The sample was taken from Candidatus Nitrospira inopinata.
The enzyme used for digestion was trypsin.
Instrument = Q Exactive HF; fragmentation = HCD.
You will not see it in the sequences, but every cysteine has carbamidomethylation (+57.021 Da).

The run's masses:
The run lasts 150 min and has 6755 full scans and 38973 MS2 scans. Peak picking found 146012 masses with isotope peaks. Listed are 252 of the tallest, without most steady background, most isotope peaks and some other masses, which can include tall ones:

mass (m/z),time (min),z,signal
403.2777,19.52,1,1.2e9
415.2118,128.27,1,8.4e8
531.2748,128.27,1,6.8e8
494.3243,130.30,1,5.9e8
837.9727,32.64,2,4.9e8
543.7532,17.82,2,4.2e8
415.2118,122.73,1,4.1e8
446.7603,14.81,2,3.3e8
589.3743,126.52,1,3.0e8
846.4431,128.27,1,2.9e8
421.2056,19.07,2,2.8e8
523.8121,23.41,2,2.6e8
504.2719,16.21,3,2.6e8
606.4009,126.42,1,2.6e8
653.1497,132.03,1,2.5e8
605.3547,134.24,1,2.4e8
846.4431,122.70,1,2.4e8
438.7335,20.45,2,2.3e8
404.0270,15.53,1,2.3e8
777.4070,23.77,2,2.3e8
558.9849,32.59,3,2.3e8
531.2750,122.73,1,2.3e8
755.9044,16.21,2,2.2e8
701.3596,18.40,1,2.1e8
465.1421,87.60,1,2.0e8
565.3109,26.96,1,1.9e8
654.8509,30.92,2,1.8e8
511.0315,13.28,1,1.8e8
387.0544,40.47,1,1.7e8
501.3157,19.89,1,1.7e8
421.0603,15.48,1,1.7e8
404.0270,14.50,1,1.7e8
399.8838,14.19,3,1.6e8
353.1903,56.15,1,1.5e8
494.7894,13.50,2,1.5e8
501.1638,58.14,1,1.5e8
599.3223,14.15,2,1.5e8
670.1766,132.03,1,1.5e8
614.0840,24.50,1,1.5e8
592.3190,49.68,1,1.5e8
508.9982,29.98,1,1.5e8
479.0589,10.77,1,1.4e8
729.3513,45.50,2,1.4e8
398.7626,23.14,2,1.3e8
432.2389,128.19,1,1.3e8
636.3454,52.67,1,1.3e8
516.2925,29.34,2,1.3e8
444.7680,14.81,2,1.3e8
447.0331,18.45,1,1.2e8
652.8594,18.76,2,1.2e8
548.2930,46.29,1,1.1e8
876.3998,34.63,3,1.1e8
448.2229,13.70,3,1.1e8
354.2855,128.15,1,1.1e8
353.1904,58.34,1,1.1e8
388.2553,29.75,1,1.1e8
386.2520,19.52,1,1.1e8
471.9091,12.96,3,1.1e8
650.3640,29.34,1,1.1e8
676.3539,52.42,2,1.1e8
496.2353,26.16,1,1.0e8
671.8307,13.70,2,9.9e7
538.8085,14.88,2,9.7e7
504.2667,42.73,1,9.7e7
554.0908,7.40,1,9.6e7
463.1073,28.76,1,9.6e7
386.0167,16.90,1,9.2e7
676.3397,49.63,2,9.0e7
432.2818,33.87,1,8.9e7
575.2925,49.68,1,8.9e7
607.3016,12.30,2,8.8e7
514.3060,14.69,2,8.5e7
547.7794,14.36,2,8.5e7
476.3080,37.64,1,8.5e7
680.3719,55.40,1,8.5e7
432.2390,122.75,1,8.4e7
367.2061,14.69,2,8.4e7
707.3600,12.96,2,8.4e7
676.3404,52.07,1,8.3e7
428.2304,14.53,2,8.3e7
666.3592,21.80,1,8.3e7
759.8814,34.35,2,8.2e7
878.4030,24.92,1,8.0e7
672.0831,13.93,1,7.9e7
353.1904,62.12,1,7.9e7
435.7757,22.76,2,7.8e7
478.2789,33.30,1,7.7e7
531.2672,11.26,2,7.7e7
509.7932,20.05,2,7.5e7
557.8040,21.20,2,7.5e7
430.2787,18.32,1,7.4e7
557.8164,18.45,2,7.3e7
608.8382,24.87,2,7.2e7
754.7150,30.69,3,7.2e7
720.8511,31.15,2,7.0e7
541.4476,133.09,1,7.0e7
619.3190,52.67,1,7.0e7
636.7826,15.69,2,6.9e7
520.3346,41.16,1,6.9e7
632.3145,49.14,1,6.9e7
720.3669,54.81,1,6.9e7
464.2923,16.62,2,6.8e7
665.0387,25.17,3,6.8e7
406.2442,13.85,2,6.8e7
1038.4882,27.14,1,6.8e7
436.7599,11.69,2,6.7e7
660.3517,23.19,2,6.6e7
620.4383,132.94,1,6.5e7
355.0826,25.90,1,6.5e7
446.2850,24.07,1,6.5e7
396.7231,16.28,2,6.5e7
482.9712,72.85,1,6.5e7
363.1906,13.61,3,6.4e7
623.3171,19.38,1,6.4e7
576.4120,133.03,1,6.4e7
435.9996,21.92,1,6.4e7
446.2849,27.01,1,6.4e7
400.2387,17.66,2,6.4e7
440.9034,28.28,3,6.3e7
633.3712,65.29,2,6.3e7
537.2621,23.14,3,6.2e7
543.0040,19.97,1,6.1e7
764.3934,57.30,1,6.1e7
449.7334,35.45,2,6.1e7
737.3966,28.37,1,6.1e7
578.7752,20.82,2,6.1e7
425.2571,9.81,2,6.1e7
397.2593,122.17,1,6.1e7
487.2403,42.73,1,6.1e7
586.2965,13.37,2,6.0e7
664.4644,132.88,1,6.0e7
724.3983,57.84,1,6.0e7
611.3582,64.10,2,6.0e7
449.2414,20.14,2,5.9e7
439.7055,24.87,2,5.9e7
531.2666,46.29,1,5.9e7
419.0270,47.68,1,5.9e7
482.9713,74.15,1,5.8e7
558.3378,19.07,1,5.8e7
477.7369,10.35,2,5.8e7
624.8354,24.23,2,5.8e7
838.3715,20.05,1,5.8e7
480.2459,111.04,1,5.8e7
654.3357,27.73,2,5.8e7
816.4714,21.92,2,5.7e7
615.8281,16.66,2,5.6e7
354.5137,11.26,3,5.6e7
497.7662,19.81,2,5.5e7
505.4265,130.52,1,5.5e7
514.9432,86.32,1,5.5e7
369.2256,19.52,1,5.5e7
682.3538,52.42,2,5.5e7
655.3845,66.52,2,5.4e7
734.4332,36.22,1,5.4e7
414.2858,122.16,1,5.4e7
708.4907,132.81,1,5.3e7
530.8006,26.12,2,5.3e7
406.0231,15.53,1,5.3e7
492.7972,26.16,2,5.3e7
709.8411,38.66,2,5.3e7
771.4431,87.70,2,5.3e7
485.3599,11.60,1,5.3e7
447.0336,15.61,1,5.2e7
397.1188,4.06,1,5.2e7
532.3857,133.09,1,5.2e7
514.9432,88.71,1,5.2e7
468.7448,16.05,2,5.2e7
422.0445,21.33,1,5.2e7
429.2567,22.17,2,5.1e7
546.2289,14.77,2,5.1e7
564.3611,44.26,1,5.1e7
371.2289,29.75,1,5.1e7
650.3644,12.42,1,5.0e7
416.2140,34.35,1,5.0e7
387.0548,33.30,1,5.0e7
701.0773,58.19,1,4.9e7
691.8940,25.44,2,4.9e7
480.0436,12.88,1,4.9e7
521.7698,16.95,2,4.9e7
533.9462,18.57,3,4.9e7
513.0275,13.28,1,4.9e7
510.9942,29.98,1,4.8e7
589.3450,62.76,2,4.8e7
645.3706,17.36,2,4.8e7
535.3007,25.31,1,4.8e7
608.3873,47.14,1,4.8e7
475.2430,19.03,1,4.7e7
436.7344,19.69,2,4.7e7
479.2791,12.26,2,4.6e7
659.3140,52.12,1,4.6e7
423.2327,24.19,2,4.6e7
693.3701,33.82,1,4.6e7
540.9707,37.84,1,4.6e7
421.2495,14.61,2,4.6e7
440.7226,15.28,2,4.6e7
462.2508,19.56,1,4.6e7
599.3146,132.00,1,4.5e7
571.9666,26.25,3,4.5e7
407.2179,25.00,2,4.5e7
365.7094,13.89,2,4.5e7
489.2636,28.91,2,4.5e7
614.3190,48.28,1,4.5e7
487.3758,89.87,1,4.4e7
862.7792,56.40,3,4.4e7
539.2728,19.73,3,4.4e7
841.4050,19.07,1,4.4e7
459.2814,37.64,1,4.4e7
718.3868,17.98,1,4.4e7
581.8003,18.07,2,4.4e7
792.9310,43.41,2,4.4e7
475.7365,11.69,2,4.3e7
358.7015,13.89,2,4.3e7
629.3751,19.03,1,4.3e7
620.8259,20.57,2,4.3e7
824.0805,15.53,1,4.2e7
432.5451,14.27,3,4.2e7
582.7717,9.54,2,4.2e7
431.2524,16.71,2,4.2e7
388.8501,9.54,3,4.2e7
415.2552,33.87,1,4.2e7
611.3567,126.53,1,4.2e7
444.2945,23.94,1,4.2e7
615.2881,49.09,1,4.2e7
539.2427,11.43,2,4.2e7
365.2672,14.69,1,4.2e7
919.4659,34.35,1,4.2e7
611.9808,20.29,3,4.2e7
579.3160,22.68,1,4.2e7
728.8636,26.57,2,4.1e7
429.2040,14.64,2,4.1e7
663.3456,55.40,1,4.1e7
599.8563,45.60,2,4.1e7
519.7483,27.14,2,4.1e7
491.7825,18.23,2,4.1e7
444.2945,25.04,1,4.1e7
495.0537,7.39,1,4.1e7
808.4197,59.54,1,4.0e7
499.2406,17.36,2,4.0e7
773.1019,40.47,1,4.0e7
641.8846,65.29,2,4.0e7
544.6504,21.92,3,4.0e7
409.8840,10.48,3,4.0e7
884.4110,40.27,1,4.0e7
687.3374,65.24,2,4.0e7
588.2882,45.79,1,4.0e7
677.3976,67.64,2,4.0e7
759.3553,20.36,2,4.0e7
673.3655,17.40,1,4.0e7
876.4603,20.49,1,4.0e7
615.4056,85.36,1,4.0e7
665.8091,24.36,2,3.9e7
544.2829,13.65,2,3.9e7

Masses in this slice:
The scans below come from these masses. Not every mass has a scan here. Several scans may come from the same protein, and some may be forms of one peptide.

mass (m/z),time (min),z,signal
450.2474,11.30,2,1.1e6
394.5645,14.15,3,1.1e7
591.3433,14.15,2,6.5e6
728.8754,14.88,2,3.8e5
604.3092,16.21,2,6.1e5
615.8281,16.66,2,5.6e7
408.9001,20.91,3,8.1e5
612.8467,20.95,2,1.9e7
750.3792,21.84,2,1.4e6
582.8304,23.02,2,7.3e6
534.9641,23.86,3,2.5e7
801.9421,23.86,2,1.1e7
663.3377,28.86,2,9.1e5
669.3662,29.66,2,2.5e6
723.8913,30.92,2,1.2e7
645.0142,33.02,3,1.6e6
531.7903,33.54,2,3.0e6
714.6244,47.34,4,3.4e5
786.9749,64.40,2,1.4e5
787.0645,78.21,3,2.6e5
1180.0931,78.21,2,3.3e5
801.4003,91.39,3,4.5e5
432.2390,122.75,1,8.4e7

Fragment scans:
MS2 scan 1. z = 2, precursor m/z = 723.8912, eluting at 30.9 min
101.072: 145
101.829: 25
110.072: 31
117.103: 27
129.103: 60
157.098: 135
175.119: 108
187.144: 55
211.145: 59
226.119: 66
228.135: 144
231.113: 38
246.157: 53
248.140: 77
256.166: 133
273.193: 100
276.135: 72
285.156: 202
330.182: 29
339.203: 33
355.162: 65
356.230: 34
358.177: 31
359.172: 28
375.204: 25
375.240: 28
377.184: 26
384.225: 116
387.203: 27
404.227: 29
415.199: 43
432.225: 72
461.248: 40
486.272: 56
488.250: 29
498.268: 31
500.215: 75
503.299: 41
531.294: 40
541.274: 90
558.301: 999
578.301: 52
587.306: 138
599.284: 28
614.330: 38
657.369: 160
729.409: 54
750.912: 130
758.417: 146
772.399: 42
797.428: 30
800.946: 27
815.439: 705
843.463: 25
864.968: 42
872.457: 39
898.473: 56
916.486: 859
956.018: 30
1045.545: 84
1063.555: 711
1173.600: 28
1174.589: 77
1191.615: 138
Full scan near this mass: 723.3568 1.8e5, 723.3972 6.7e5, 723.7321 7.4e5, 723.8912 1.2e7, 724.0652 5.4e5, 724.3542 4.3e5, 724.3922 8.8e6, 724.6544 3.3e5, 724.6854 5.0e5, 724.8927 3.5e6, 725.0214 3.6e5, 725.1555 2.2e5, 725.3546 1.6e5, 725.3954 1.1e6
Top hit: VGVQFTGTVPGGATR (confident)
Annotated peaks:
- y1, 175.119
- y4, 404.227
- y5, 461.248
- y6, 558.301
- y7, 657.369
- y8, 758.417
- y9, 815.439
- y10, 916.486
- y11, 1063.555
- y12, 1191.615
- b2, 157.098
- b3, 256.166
- b4, 384.225
- b5, 531.294
- y3-NH3, 330.182
- y4-NH3, 387.203
- y6-NH3, 541.274
- y9-H2O, 797.428
- y10-H2O, 898.473
- y11-H2O, 1045.545
- y12-H2O, 1173.600
- y12-NH3, 1174.589
- y12-H2O++, 587.306
- b6-H2O, 614.330
- b8-H2O, 772.399
- b9-NH3, 872.457
- a2, 129.103
- a4, 356.230
- a5, 503.299
- int. VQ, 228.135
- int. QF-CO, 248.140
- int. QF, 276.135
- int. GVQ, 285.156
- int. QFT-H2O, 359.172
- int. VQF, 375.204
- int. QFT, 377.184
- int. GVQF, 432.225
- Q immonium, 101.072

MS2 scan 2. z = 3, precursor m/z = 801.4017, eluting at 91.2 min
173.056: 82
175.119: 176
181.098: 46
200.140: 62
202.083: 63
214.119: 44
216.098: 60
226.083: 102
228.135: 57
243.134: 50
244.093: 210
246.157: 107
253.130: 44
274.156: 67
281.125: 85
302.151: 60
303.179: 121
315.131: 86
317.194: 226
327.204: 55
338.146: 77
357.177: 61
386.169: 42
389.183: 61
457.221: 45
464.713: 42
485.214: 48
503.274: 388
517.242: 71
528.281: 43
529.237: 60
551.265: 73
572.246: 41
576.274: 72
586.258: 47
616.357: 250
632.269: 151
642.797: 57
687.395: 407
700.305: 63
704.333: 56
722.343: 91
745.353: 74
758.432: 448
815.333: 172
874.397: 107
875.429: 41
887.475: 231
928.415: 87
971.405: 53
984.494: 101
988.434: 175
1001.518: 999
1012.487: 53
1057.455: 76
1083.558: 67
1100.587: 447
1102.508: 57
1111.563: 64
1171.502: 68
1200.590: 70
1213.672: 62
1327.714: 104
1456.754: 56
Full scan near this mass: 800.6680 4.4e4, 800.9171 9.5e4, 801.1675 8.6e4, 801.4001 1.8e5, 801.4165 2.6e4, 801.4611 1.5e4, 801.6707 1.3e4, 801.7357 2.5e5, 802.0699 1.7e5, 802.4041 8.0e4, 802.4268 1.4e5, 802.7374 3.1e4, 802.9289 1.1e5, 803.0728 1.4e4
Top hit: [+43.0058]-GTPGFSGADLENLVNEAALWAAR (leaning)
Annotated peaks:
- y1, 175.119
- y2, 246.157
- y3, 317.194
- y4, 503.274
- y5, 616.357
- y6, 687.395
- y7, 758.432
- y8, 887.475
- y9, 1001.518
- y10, 1100.587
- y11, 1213.672
- y12, 1327.714
- y13, 1456.754
- b2, 202.083
- y9-NH3, 984.494
- y10-NH3, 1083.558
- b3-H2O, 281.125
- b4-H2O, 338.146
- b5-H2O, 485.214
- b6-H2O, 572.246
- b8-H2O, 700.305
- b9-H2O, 815.333
- b10-H2O, 928.415
- b11-H2O, 1057.455
- b12-H2O, 1171.502
- int. NL-CO, 200.140
- int. VN, 214.119
- int. SGA, 216.098
- int. EN-H2O, 226.083
- int. NL, 228.135
- int. LE, 243.134
- int. EN, 244.093
- int. PGF, 302.151
- int. NEA, 315.131
- int. NLV, 327.204
- int. LEN, 357.177
- int. NEAA, 386.169
- int. PGFS, 389.183
- int. PGFSGA, 517.242

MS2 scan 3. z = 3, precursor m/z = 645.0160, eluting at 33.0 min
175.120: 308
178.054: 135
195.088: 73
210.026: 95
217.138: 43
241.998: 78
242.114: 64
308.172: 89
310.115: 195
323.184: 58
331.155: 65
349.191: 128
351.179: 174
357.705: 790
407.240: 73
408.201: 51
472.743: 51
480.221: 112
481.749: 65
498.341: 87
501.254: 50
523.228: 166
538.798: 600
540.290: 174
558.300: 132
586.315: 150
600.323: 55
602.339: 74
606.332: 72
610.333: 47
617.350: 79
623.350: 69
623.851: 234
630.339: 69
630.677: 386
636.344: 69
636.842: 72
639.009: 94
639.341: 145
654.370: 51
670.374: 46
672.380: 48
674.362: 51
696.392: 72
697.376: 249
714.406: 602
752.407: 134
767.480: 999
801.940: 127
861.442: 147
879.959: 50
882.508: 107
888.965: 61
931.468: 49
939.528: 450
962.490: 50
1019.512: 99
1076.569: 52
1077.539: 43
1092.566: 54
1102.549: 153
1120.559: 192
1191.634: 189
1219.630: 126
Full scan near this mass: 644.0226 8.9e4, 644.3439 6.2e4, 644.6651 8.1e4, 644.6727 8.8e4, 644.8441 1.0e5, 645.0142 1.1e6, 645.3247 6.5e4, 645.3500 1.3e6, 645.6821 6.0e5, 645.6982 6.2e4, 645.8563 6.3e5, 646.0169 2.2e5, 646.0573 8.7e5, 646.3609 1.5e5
Top hit: [+43.0058]-MRVGVQFTGTVPGGATRR (leaning)
Annotated peaks:
- y1, 175.120
- y6, 617.350
- y7, 714.406
- y7++, 357.705
- y8++, 407.240
- y12++, 610.333
- y13++, 674.362
- y15++, 752.407
- y16++, 801.940
- b2, 331.155
- b5, 586.315
- b7, 861.442
- b8, 962.490
- b8++, 481.749
- b9, 1019.512
- b10, 1120.559
- b11, 1219.630
- b17++, 879.959
- y6-NH3, 600.323
- y7-H2O, 696.392
- y7-NH3, 697.376
- y7-NH3++, 349.191
- b8-H2O++, 472.743
- b9-H2O++, 501.254
- b10-H2O, 1102.549
- a10, 1092.566
- a11, 1191.634
- parent-H2O+++, 639.009
- parent-NH3+++, 639.341
- int. PGGATR, 540.290

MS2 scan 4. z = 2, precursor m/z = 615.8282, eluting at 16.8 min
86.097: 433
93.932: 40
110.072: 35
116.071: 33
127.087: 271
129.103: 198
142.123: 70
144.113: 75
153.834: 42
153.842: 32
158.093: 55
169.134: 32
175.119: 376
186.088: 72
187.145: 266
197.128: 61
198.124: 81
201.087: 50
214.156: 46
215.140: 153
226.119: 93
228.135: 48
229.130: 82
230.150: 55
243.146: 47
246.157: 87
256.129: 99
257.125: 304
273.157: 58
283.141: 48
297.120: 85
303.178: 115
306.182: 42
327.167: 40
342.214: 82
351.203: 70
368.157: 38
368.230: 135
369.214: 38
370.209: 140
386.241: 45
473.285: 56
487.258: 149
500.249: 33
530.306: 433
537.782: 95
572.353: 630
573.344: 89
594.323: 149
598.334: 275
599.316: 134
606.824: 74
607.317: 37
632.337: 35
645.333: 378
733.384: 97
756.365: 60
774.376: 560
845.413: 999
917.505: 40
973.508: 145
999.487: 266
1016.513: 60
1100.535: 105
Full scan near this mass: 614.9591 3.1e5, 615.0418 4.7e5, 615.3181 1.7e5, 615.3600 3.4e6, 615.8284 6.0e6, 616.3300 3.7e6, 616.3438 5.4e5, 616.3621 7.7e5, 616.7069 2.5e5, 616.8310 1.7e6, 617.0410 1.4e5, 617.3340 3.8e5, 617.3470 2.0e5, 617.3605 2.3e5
Top hit: QGQALTASEVAR (leaning)
Annotated peaks:
- y1, 175.119
- y2, 246.157
- y6, 632.337
- y7, 733.384
- y9, 917.505
- b2, 186.088
- b6, 599.316
- y2-NH3, 229.130
- b3-NH3, 297.120
- b4-NH3, 368.157
- a2, 158.093
- parent-H2O++, 606.824
- parent-NH3++, 607.317
- L/I immonium, 86.097

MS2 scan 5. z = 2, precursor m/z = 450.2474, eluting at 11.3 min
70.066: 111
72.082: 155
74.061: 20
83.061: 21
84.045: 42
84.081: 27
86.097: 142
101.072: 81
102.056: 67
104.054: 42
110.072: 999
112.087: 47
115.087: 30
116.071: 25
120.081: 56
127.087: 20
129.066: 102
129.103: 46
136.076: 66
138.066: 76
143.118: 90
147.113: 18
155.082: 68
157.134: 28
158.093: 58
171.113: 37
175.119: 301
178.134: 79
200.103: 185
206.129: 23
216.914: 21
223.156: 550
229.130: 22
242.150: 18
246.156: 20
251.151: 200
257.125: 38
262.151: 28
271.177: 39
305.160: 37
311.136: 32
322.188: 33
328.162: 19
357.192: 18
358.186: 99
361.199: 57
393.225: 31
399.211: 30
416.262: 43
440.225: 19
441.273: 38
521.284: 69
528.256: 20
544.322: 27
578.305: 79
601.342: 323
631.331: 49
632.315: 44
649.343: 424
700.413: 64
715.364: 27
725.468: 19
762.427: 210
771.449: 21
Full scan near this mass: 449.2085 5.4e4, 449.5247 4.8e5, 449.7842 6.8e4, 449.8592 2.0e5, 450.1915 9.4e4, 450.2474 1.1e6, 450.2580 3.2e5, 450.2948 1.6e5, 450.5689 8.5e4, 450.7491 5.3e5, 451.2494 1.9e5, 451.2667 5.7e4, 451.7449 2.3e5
Top hit: HIQQAFR (confident)
Annotated peaks:
- y1, 175.119
- y2, 322.188
- y3, 393.225
- y4, 521.284
- y5, 649.343
- y6, 762.427
- b2, 251.151
- b5, 578.305
- y1-NH3, 158.093
- y2-NH3, 305.160
- y5-NH3, 632.315
- b3-H2O, 361.199
- a2, 223.156
- int. QA, 200.103
- int. QQ-CO, 229.130
- int. IQ, 242.150
- int. QQ, 257.125
- int. QQA, 328.162
- Q-NH3 immonium, 84.045
- L/I immonium, 86.097
- Q immonium, 101.072
- H immonium, 110.072
- R-NH3 immonium, 112.087
- F immonium, 120.081

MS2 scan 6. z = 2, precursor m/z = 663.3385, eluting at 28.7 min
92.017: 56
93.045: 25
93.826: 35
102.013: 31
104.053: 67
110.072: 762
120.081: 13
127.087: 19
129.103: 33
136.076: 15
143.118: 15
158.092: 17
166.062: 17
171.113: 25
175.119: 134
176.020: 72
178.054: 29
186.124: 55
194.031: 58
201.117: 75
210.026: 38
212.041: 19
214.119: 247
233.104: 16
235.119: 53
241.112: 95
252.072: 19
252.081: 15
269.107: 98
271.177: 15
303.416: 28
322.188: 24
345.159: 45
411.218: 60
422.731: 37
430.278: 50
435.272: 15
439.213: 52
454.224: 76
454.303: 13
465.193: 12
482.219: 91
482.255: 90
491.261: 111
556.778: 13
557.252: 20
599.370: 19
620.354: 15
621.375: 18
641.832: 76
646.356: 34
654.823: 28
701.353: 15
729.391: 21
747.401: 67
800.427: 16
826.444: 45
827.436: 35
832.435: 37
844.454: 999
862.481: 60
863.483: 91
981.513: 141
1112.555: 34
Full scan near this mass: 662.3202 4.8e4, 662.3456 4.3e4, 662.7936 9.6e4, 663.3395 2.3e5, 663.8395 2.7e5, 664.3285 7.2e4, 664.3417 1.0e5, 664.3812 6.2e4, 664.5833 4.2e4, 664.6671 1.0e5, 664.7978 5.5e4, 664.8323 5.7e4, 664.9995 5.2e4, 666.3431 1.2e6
Top hit: [+43.0058]-GIMHPTSEAALR (fairly confident)
Annotated peaks:
- y1, 175.119
- y4, 430.278
- y6, 646.356
- y7, 747.401
- y8, 844.454
- y8++, 422.731
- y9, 981.513
- y9++, 491.261
- y10, 1112.555
- y10++, 556.778
- b2, 214.119
- b3, 345.159
- b4, 482.219
- y1-NH3, 158.092
- y2-NH3, 271.177
- y7-H2O, 729.391
- y8-H2O, 826.444
- y9-H2O++, 482.255
- a2, 186.124
- a4, 454.224
- parent-NH3++, 654.823
- int. HP, 235.119
- int. MH-CO, 241.112
- int. MH, 269.107
- M immonium, 104.053
- H immonium, 110.072

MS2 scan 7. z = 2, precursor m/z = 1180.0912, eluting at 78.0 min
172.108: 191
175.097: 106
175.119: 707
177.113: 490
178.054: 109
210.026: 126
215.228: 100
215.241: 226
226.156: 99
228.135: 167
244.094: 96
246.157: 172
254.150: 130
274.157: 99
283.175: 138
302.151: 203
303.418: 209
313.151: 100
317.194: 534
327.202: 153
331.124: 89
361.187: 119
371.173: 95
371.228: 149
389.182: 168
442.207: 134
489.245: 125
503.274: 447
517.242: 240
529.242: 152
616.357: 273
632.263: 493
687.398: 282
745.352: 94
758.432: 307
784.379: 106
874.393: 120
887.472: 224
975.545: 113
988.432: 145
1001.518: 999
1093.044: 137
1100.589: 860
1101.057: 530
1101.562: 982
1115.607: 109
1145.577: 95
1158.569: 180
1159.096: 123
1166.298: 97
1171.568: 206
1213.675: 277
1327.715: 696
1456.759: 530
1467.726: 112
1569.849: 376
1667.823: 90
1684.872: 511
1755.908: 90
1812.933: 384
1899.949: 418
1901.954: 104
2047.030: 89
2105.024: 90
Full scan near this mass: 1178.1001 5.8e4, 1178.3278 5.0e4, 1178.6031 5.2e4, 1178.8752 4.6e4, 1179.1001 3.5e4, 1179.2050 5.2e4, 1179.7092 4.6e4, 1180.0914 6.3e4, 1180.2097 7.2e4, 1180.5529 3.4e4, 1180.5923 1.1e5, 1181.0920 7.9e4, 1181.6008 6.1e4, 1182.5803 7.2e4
Top hit: GTPGFSGADLENLVNEAALWAAR (confident)
Annotated peaks:
- y1, 175.119
- y2, 246.157
- y3, 317.194
- y4, 503.274
- y5, 616.357
- y6, 687.398
- y7, 758.432
- y8, 887.472
- y9, 1001.518
- y10, 1100.589
- y11, 1213.675
- y12, 1327.715
- y13, 1456.759
- y14, 1569.849
- y15, 1684.872
- y16, 1755.908
- y17, 1812.933
- y18, 1899.949
- y19, 2047.030
- y21++, 1101.057
- b4, 313.151
- b5-H2O, 442.207
- b6-H2O, 529.242
- a3, 228.135
- parent-NH3++, 1171.568
- int. EN, 244.094
- int. PGF, 302.151
- int. NLV, 327.202
- int. SGAD, 331.124
- int. PGFS, 389.182
- int. PGFSGA, 517.242
- y21++ iso1, 1101.562

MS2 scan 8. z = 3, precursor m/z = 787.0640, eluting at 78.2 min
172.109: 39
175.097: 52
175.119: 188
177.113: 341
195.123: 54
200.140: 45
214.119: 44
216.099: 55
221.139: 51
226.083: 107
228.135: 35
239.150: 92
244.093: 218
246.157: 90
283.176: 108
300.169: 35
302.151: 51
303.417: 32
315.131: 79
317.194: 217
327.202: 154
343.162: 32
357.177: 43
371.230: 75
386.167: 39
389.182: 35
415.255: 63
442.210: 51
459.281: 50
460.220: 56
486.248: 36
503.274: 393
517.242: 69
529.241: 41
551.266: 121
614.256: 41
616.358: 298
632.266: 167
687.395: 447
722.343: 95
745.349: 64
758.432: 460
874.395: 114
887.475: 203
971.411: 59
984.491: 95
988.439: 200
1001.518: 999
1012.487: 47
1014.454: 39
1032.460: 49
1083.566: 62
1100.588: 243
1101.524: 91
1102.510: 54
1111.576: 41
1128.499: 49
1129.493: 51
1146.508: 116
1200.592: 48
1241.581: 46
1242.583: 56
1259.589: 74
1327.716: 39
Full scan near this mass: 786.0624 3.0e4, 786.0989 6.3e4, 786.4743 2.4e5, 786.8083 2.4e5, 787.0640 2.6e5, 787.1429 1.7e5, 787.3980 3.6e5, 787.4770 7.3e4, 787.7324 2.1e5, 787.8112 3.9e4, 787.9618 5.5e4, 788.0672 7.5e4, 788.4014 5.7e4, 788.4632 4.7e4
The same neutral mass as scan 7, in a different charge state and at about the same time. The peaks in common include that scan's y4, y5, y6, y7, y8, y9, y10 and y12.
Top hit: GTPGFSGADLENLVNEAALWAAR (confident)
Annotated peaks:
- y1, 175.119
- y2, 246.157
- y3, 317.194
- y4, 503.274
- y5, 616.358
- y6, 687.395
- y7, 758.432
- y8, 887.475
- y9, 1001.518
- y10, 1100.588
- y12, 1327.716
- b5, 460.220
- b11, 1032.460
- b12, 1146.508
- b13, 1259.589
- y3-NH3, 300.169
- y4-NH3, 486.248
- y9-NH3, 984.491
- y10-NH3, 1083.566
- b5-H2O, 442.210
- b6-H2O, 529.241
- b11-H2O, 1014.454
- b12-H2O, 1128.499
- b12-NH3, 1129.493
- b13-H2O, 1241.581
- a3, 228.135
- int. VN, 214.119
- int. SGA, 216.099
- int. EN-H2O, 226.083
- int. EN, 244.093
- int. PGF, 302.151
- int. NEA, 315.131
- int. NLV, 327.202
- int. VNE, 343.162
- int. LEN, 357.177
- int. NEAA, 386.167
- int. PGFS, 389.182
- int. PGFSGA, 517.242
- b13-H2O iso1, 1242.583

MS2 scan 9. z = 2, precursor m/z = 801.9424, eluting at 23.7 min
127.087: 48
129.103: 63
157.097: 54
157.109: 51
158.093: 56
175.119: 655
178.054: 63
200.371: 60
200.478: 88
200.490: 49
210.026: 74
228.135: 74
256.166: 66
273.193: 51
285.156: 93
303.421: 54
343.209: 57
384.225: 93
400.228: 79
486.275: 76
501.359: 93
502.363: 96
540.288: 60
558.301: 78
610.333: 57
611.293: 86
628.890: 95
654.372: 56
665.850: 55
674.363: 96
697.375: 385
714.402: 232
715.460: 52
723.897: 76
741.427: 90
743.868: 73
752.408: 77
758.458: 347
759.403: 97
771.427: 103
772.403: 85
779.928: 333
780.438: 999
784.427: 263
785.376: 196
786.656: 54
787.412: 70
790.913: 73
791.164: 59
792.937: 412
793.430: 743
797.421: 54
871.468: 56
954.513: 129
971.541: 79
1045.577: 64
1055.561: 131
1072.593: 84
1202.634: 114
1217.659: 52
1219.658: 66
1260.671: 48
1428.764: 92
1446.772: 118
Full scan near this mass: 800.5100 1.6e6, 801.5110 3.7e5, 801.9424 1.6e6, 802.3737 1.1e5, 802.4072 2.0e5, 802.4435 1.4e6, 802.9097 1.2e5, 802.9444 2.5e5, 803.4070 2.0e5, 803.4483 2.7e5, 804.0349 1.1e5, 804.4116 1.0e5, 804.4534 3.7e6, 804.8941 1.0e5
Compared with scan 1, the neutral mass is about 156.10 Da heavier. Shared peaks include that scan's b2, b3, b4 and y1. Moved by the same mass: scan 1's y6 to 714.402 (y7 here), y9 to 971.541 (y10 here), y10 to 1072.593 (y11 here), y11 to 1219.658 (y12 here).
Top hit: VGVQFTGTVPGGATRR (confident)
Annotated peaks:
- y1, 175.119
- y7, 714.402
- y10, 971.541
- y10++, 486.275
- y11, 1072.593
- y12, 1219.658
- y12++, 610.333
- y13++, 674.363
- y14++, 723.897
- y15++, 752.408
- b2, 157.097
- b3, 256.166
- b4, 384.225
- b15, 1428.764
- y1-H2O, 157.109
- y1-NH3, 158.093
- y7-NH3, 697.375
- y10-NH3, 954.513
- y11-NH3, 1055.561
- y12-NH3, 1202.634
- y13-NH3++, 665.850
- b8-H2O, 772.403
- b9-H2O, 871.468
- a2, 129.103
- parent-H2O++, 792.937
- parent-NH3++, 793.430
- int. VQ, 228.135
- int. GVQ, 285.156
- int. PGGATR, 540.288

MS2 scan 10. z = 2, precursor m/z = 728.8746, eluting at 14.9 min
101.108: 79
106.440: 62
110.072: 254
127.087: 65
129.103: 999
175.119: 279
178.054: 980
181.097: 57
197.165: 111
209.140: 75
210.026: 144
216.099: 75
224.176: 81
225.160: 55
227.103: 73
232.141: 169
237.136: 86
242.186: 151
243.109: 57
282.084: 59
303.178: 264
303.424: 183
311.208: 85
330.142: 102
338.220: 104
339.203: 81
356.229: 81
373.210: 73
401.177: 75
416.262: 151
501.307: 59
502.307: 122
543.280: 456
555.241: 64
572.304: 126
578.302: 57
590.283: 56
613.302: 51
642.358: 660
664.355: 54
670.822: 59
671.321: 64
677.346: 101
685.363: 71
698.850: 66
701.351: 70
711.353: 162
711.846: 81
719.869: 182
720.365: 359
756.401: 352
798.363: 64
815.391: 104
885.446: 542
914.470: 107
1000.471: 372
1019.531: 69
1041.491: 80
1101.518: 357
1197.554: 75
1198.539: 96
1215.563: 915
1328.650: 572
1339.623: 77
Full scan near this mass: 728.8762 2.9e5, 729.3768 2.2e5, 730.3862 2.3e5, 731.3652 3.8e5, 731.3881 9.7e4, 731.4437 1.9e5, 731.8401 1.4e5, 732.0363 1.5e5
Top hit: KLNTDENPEIAGR (confident)
Annotated peaks:
- y1, 175.119
- y2, 232.141
- y3, 303.178
- y4, 416.262
- y6, 642.358
- y7, 756.401
- y8, 885.446
- y9, 1000.471
- y10, 1101.518
- y11, 1215.563
- y12, 1328.650
- b2, 242.186
- b3, 356.229
- b5, 572.304
- b6, 701.351
- b7, 815.391
- b9, 1041.491
- b11++, 613.302
- y11-H2O, 1197.554
- y11-NH3, 1198.539
- b2-H2O, 224.176
- b2-NH3, 225.160
- b3-H2O, 338.220
- b3-NH3, 339.203
- b7-NH3, 798.363
- a1, 101.108
- parent-H2O++, 719.869
- parent-NH3++, 720.365
- int. NT, 216.099
- int. PE, 227.103

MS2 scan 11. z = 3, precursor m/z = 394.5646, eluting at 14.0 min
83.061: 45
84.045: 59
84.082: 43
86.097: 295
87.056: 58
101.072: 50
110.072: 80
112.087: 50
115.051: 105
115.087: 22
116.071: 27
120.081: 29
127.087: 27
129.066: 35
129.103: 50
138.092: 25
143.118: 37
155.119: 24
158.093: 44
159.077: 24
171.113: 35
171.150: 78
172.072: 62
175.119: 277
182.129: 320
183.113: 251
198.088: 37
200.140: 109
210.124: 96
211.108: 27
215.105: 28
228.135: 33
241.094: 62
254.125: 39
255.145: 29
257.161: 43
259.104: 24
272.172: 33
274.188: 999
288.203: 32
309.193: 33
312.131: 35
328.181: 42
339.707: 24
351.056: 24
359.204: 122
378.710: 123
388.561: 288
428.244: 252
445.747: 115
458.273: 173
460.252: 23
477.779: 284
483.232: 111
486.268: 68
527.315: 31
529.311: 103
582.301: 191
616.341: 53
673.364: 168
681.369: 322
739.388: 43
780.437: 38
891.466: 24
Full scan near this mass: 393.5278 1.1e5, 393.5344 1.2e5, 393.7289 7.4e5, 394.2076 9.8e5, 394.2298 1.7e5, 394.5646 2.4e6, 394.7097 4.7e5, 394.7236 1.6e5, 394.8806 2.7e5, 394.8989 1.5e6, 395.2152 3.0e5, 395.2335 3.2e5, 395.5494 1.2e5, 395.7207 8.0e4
Top hit: QVVVNRPDVR (confident)
Annotated peaks:
- y1, 175.119
- y2, 274.188
- y4, 486.268
- y6++, 378.710
- y7++, 428.244
- y8++, 477.779
- y9++, 527.315
- b2, 228.135
- y1-NH3, 158.093
- y2-NH3, 257.161
- y6-NH3, 739.388
- b2-H2O, 210.124
- b2-NH3, 211.108
- b3-H2O, 309.193
- b6-H2O++, 339.707
- b8-NH3, 891.466
- b8-H2O++, 445.747
- a1, 101.072
- a2, 200.140
- parent-H2O+++, 388.561
- int. DV, 215.105
- int. NRPD, 483.232
- Q-NH3 immonium, 84.045
- N immonium, 87.056
- R-NH3 immonium, 112.087

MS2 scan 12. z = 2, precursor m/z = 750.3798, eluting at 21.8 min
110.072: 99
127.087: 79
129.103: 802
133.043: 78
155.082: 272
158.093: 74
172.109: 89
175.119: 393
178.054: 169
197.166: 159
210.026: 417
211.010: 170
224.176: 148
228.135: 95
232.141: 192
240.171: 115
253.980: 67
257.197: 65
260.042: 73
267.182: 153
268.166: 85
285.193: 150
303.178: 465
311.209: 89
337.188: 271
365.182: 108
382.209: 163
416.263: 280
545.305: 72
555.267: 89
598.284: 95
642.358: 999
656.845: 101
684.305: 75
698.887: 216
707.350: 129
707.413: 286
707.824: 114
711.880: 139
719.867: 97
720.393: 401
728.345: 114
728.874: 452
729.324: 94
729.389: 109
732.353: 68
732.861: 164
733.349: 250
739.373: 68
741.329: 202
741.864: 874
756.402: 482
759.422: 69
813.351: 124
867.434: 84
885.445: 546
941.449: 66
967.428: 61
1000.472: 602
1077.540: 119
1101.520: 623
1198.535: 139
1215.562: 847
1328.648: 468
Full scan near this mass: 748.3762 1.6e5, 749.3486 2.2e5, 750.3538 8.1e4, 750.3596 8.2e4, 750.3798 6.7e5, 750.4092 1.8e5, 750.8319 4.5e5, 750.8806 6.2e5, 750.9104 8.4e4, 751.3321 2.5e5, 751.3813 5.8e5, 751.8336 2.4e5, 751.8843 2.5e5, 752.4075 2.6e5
Against scan 10, the neutral mass is about 43.01 Da heavier. Recurring here: scan 10's y4, y6, y7, y8, y9, y10, y11 and y12. Moved by the same mass: that scan's b2 to 285.193.
Top hit: [+43.0058]-KLNTDENPEIAGR (fairly confident)
Annotated peaks:
- y1, 175.119
- y2, 232.141
- y3, 303.178
- y4, 416.263
- y5, 545.305
- y6, 642.358
- y7, 756.402
- y8, 885.445
- y9, 1000.472
- y10, 1101.520
- y11, 1215.562
- y12, 1328.648
- b1, 172.109
- b2, 285.193
- y1-NH3, 158.093
- y7-NH3, 739.373
- y8-H2O, 867.434
- y11-NH3, 1198.535
- b2-H2O, 267.182
- b2-NH3, 268.166
- b3-NH3, 382.209
- b5-NH3, 598.284
- a2, 257.197
- parent-NH3++, 741.864
- int. LN, 228.135

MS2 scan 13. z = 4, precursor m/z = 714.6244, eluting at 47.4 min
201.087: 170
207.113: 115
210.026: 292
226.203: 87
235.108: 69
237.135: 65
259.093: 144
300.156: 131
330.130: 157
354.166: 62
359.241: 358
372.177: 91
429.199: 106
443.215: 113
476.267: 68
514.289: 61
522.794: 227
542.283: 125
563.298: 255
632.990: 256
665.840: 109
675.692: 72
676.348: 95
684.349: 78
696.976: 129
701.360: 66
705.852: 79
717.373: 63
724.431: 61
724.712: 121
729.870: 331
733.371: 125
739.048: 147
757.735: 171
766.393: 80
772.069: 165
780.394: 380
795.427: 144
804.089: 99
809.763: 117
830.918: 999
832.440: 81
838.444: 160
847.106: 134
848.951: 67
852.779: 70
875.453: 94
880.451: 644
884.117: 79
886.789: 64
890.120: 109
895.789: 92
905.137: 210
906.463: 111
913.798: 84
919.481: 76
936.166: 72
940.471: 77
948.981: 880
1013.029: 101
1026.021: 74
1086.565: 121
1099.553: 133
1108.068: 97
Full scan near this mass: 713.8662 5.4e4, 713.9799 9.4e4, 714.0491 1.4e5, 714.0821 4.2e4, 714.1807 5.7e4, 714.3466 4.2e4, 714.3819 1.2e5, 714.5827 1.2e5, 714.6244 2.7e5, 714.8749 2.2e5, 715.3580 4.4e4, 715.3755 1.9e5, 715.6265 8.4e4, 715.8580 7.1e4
Top hit: unknown

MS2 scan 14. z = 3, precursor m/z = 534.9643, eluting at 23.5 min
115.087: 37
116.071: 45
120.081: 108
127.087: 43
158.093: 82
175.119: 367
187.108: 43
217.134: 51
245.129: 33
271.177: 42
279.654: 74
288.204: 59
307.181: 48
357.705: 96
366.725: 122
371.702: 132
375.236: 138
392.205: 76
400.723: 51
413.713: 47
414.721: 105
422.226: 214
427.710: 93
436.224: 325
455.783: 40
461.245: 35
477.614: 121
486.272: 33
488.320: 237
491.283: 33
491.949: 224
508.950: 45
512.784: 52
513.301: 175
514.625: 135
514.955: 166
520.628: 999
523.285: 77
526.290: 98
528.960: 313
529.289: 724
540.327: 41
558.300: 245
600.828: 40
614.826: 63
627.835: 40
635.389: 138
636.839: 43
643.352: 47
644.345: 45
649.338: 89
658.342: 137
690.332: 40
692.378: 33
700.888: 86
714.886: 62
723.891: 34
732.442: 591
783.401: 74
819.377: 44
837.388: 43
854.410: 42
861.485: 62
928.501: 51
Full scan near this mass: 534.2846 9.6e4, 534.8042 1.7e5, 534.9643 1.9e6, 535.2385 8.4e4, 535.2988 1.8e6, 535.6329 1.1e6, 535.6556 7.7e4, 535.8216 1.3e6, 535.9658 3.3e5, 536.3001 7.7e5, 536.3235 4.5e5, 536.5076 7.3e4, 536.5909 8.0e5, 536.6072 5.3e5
Top hit: RVGVQFTGTVPGGATR (tentative)
Annotated peaks:
- y1, 175.119
- y5, 461.245
- y6, 558.300
- y6++, 279.654
- y15++, 723.891
- b5, 540.327
- b15++, 714.886
- y1-NH3, 158.093
- y13-H2O++, 636.839
- b8-NH3++, 414.721
- b9-H2O, 928.501
- parent-H2O+++, 528.960
- parent-NH3+++, 529.289
- F immonium, 120.081

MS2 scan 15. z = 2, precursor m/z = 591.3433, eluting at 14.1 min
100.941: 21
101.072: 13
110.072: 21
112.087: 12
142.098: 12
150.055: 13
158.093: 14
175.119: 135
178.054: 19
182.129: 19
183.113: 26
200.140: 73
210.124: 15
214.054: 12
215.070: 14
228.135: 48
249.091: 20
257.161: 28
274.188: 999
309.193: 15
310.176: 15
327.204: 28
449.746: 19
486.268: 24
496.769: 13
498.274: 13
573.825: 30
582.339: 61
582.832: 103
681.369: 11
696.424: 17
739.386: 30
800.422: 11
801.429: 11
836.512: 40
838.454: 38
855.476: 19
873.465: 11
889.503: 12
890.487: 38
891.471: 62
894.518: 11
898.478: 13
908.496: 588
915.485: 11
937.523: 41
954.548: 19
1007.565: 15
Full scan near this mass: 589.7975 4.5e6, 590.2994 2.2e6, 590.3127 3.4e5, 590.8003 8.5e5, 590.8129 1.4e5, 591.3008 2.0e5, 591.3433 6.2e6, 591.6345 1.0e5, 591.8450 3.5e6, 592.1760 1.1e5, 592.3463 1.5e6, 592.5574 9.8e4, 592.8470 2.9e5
The same neutral mass as scan 11, in a different charge state and at about the same time. Shared peaks include scan 11's b2, y1, y2 and y4.
Top hit: QVVVNRPDVR (confident)
Annotated peaks:
- y1, 175.119
- y2, 274.188
- y4, 486.268
- y7, 855.476
- y8, 954.548
- b2, 228.135
- b3, 327.204
- b8, 908.496
- b9, 1007.565
- y1-NH3, 158.093
- y2-NH3, 257.161
- y6-NH3, 739.386
- y7-NH3, 838.454
- y8-NH3, 937.523
- b2-H2O, 210.124
- b3-H2O, 309.193
- b3-NH3, 310.176
- b8-H2O, 890.487
- b8-NH3, 891.471
- a1, 101.072
- a2, 200.140
- parent-H2O++, 582.339
- parent-NH3++, 582.832
- R-NH3 immonium, 112.087

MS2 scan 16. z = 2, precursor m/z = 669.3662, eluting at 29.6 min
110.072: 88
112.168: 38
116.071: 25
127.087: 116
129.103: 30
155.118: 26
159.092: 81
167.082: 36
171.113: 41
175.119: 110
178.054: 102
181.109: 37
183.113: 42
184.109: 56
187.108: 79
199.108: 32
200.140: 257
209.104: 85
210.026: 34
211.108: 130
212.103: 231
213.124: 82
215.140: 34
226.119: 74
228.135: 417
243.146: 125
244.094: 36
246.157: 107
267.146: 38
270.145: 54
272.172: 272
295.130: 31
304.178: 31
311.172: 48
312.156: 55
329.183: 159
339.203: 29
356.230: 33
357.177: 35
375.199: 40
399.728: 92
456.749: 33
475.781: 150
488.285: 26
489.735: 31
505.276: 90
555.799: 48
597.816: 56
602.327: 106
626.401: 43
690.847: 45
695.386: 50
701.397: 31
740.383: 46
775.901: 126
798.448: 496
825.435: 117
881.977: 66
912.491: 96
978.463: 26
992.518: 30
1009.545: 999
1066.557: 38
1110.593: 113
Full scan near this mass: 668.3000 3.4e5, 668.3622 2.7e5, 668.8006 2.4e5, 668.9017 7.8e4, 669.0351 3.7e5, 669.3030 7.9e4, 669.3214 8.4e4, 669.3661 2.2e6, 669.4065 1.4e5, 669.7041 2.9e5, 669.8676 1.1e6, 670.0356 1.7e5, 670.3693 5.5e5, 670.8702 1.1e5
Top hit: NLTPNPVNIEAR (confident)
Annotated peaks:
- y1, 175.119
- y2, 246.157
- y3, 375.199
- y4, 488.285
- y5, 602.327
- y6, 701.397
- y7, 798.448
- y7++, 399.728
- y8, 912.491
- y8++, 456.749
- y9, 1009.545
- y9++, 505.276
- y10, 1110.593
- y10++, 555.799
- b2, 228.135
- b3, 329.183
- y9-NH3, 992.518
- b2-NH3, 211.108
- b3-H2O, 311.172
- b3-NH3, 312.156
- a2, 200.140
- int. TP-CO, 171.113
- int. PN-CO, 184.109
- int. TP, 199.108
- int. PN, 212.103
- int. LT, 215.140
- int. NIE, 357.177

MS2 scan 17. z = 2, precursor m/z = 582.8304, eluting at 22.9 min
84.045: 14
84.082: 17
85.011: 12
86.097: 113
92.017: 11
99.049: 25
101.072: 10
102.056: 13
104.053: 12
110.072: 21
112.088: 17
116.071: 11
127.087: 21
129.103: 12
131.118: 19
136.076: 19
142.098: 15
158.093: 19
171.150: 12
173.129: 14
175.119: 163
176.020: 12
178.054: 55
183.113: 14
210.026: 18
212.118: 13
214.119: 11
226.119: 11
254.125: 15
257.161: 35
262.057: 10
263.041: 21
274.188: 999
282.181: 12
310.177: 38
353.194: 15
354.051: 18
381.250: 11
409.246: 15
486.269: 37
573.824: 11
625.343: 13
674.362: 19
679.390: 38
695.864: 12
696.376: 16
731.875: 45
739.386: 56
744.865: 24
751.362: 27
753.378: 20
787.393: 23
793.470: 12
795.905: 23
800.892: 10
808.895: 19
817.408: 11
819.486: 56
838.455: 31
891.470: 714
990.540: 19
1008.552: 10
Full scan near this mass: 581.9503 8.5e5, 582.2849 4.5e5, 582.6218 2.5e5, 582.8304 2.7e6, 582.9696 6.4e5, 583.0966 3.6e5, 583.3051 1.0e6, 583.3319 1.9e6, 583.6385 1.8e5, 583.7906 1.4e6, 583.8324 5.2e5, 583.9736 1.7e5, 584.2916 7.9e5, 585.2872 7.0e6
Against scan 11, this peptide measures about 17.03 Da lighter. The peaks in common include that scan's y1, y2 and y4.
Top hit: [-17.0265]-QVVVNRPDVR (fairly confident)
Annotated peaks:
- y1, 175.119
- y2, 274.188
- y4, 486.269
- b3, 310.177
- b4, 409.246
- b6, 679.390
- b8, 891.470
- b9, 990.540
- y1-NH3, 158.093
- y2-NH3, 257.161
- y5-NH3, 625.343
- y6-NH3, 739.386
- y7-NH3, 838.455
- a1, 84.045
- a2, 183.113
- a3, 282.181
- a4, 381.250
- parent-H2O++, 573.824
- int. VN, 214.119
- Q immonium, 101.072
- R-NH3 immonium, 112.088

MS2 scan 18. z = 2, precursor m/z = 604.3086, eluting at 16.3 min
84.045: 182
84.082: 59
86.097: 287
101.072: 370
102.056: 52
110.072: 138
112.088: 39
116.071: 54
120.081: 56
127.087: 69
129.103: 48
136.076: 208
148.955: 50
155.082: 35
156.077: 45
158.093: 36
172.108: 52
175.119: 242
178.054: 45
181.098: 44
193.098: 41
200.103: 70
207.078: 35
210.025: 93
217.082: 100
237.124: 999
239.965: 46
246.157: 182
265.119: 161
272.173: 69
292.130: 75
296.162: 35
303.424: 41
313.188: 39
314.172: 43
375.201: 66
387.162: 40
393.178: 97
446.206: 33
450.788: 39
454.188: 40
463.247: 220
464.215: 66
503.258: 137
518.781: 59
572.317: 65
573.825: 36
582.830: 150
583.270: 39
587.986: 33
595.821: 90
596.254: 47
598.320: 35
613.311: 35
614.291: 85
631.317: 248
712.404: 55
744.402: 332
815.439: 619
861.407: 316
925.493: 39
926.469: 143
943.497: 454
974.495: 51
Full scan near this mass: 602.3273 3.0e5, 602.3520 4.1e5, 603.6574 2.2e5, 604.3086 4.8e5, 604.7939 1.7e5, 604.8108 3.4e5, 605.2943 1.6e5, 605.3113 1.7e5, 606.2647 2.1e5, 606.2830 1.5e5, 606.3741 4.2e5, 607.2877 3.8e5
Top hit: TYQALQQEAR (confident)
Annotated peaks:
- y1, 175.119
- y2, 246.157
- y3, 375.201
- y4, 503.258
- y5, 631.317
- y6, 744.402
- y7, 815.439
- y8, 943.497
- b2, 265.119
- b3, 393.178
- b4, 464.215
- y1-NH3, 158.093
- y5-H2O, 613.311
- y5-NH3, 614.291
- y8-H2O, 925.493
- y8-NH3, 926.469
- y8-H2O++, 463.247
- b4-H2O, 446.206
- a2, 237.124
- int. QA-CO, 172.108
- int. QA, 200.103
- int. YQ, 292.130
- int. QAL, 313.188
- E-H2O immonium, 84.045
- L/I immonium, 86.097
- Q immonium, 101.072
- E immonium, 102.056
- R-NH3 immonium, 112.088
- Y immonium, 136.076

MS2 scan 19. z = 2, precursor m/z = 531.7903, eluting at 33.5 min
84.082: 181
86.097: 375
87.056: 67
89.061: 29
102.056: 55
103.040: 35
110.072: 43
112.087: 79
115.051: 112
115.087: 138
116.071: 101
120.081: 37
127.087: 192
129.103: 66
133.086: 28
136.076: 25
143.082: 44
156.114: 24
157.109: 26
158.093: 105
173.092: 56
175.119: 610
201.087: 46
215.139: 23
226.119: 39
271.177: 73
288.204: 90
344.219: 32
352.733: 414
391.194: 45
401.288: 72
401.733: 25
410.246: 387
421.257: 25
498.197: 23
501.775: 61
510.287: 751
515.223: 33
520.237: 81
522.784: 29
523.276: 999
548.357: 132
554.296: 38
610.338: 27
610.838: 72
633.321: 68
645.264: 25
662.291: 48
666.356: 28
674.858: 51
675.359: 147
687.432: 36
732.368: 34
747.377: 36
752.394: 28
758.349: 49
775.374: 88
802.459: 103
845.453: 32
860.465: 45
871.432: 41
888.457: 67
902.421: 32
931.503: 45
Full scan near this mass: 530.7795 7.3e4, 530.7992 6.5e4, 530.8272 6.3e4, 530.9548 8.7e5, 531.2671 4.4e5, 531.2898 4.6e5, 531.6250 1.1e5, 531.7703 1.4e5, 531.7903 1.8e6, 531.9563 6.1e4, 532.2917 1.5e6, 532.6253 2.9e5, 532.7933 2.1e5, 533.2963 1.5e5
Top hit: [+43.0058]-QQGGTFILR (leaning)
Annotated peaks:
- y1, 175.119
- y2, 288.204
- y3, 401.288
- y4, 548.357
- b5, 515.223
- b6, 662.291
- b7, 775.374
- b8, 888.457
- y1-H2O, 157.109
- y1-NH3, 158.093
- y2-NH3, 271.177
- b5-NH3, 498.197
- b6-NH3, 645.264
- b7-NH3, 758.349
- b8-NH3, 871.432
- a7, 747.377
- a8, 860.465
- parent-H2O++, 522.784
- parent-NH3++, 523.276
- int. GG-CO, 87.056
- int. GG, 115.051
- L/I immonium, 86.097
- R-NH3 immonium, 112.087
- F immonium, 120.081

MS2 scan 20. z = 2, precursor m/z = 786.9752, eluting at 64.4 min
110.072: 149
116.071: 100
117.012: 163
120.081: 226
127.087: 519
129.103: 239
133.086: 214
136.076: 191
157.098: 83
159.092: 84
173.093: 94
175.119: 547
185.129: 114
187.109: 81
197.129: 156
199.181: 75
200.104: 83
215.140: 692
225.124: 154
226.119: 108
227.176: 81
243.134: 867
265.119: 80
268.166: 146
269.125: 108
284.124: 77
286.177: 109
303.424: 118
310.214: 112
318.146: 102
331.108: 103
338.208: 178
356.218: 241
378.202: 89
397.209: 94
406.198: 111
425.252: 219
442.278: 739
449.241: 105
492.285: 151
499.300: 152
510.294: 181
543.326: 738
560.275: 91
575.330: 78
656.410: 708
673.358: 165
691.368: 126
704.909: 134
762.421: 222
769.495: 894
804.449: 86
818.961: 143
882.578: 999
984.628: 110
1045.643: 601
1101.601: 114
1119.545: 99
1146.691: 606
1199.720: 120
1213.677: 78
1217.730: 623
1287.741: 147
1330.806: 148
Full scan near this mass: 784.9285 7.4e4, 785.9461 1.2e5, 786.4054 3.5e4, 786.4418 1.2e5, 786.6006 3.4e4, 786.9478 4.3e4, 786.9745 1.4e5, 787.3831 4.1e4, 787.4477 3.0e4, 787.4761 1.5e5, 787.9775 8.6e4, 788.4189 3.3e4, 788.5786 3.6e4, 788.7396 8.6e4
Top hit: ELIATYILLTPGLR (confident)
Annotated peaks:
- y1, 175.119
- y4, 442.278
- y5, 543.326
- y6, 656.410
- y7, 769.495
- y8, 882.578
- y9, 1045.643
- y10, 1146.691
- y11, 1217.730
- y12, 1330.806
- b2, 243.134
- b3, 356.218
- b6, 691.368
- b7, 804.449
- y4-NH3, 425.252
- y11-H2O, 1199.720
- b2-H2O, 225.124
- b3-H2O, 338.208
- b5-H2O, 510.294
- b6-H2O, 673.358
- a2, 215.140
- int. AT, 173.093
- int. IA, 185.129
- int. LI-CO, 199.181
- int. LI, 227.176
- int. TY, 265.119
- int. PGL, 268.166
- int. IAT, 286.177
- int. TYI, 378.202
- int. IATY, 449.241
- Y immonium, 136.076

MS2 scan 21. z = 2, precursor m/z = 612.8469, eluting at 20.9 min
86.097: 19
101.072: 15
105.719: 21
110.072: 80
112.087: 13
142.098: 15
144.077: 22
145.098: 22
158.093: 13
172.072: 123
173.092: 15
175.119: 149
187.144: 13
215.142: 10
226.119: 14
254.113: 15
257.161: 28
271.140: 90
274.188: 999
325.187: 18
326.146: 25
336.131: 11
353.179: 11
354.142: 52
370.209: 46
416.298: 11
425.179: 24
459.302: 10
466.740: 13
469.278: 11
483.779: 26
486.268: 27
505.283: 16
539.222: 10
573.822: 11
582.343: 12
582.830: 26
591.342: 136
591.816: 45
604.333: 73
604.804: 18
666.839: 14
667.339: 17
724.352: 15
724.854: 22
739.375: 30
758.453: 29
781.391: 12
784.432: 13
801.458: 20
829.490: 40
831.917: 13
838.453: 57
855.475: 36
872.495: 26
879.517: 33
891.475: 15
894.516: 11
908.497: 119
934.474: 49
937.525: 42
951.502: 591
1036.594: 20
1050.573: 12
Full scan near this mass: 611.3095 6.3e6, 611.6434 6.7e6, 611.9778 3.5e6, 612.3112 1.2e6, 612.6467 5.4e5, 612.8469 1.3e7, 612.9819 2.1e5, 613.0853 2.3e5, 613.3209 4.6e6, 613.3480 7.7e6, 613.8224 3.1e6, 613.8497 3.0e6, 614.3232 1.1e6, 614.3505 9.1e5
Relative to scan 15, the neutral mass is about 43.01 Da heavier. The peaks in common include that scan's y1, y2, y4 and y7. Shifted by that mass: that scan's b2 to 271.140, b3 to 370.209, b8 to 951.502, b9 to 1050.573.
Top hit: [+43.0058]-QVVVNRPDVR (fairly confident)
Annotated peaks:
- y1, 175.119
- y2, 274.188
- y4, 486.268
- y7, 855.475
- b1, 172.072
- b2, 271.140
- b3, 370.209
- b4, 469.278
- b8, 951.502
- b9, 1050.573
- y1-NH3, 158.093
- y2-NH3, 257.161
- y7-NH3, 838.453
- y8-NH3, 937.525
- y9-NH3, 1036.594
- b2-NH3, 254.113
- b3-NH3, 353.179
- b8-NH3, 934.474
- a1, 144.077
- parent-NH3++, 604.333
- Q immonium, 101.072
- R-NH3 immonium, 112.087

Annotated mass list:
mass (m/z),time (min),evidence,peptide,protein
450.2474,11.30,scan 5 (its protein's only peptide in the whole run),HIQQAFR,Uncharacterized protein (A0A0S4KWG6) (rests on one peptide)
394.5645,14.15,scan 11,QVVVNRPDVR,ftsH
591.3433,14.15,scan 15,QVVVNRPDVR,ftsH
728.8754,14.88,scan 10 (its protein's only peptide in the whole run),KLNTDENPEIAGR,trxA (rests on one peptide)
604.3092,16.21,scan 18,TYQALQQEAR,smc
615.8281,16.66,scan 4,QGQALTASEVAR (uncertain),"smc, if the peptide is right"
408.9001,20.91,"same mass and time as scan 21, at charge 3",[+43.0058]-QVVVNRPDVR,ftsH
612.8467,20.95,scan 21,[+43.0058]-QVVVNRPDVR,ftsH
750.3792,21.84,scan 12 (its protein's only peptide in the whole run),[+43.0058]-KLNTDENPEIAGR,trxA (rests on one peptide)
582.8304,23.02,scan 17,[-17.0265]-QVVVNRPDVR,ftsH
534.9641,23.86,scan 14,RVGVQFTGTVPGGATR (only a guess),"Uncharacterized protein (A0A0S4KTJ8), if the peptide is right"
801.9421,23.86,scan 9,VGVQFTGTVPGGATRR,Uncharacterized protein (A0A0S4KTJ8)
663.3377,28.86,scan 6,[+43.0058]-GIMHPTSEAALR,gltX
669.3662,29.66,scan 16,NLTPNPVNIEAR,Uncharacterized protein (A0A0S4KTJ8)
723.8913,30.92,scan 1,VGVQFTGTVPGGATR,Uncharacterized protein (A0A0S4KTJ8)
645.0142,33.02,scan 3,[+43.0058]-MRVGVQFTGTVPGGATRR (uncertain),"Uncharacterized protein (A0A0S4KTJ8), if the peptide is right"
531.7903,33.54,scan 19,[+43.0058]-QQGGTFILR (uncertain),"gltX, if the peptide is right"
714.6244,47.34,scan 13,unassigned,-
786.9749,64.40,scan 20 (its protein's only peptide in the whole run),ELIATYILLTPGLR,Uncharacterized protein (A0A0S4KQD5) (rests on one peptide)
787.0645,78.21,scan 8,GTPGFSGADLENLVNEAALWAAR,ftsH
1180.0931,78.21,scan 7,GTPGFSGADLENLVNEAALWAAR,ftsH
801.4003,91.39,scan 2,[+43.0058]-GTPGFSGADLENLVNEAALWAAR (uncertain),"ftsH, if the peptide is right"
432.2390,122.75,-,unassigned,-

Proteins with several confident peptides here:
- Scans 1, 9 and 16: 3 peptides of Uncharacterized protein (NITINOP_1487, A0A0S4KTJ8, Candidatus Nitrospira). These scans cover residues 3-18 and 69-80 of its 85 residues. Scans 3 and 14 may belong here too.
- Scans 7, 8, 11, 15, 17 and 21: 2 peptides of ATP-dependent zinc metalloprotease FtsH (ftsH, A0A0S4KSK5, Candidatus Nitrospira). These scans cover residues 318-327 and 354-376 of its 604 residues. Scan 2 may belong here too.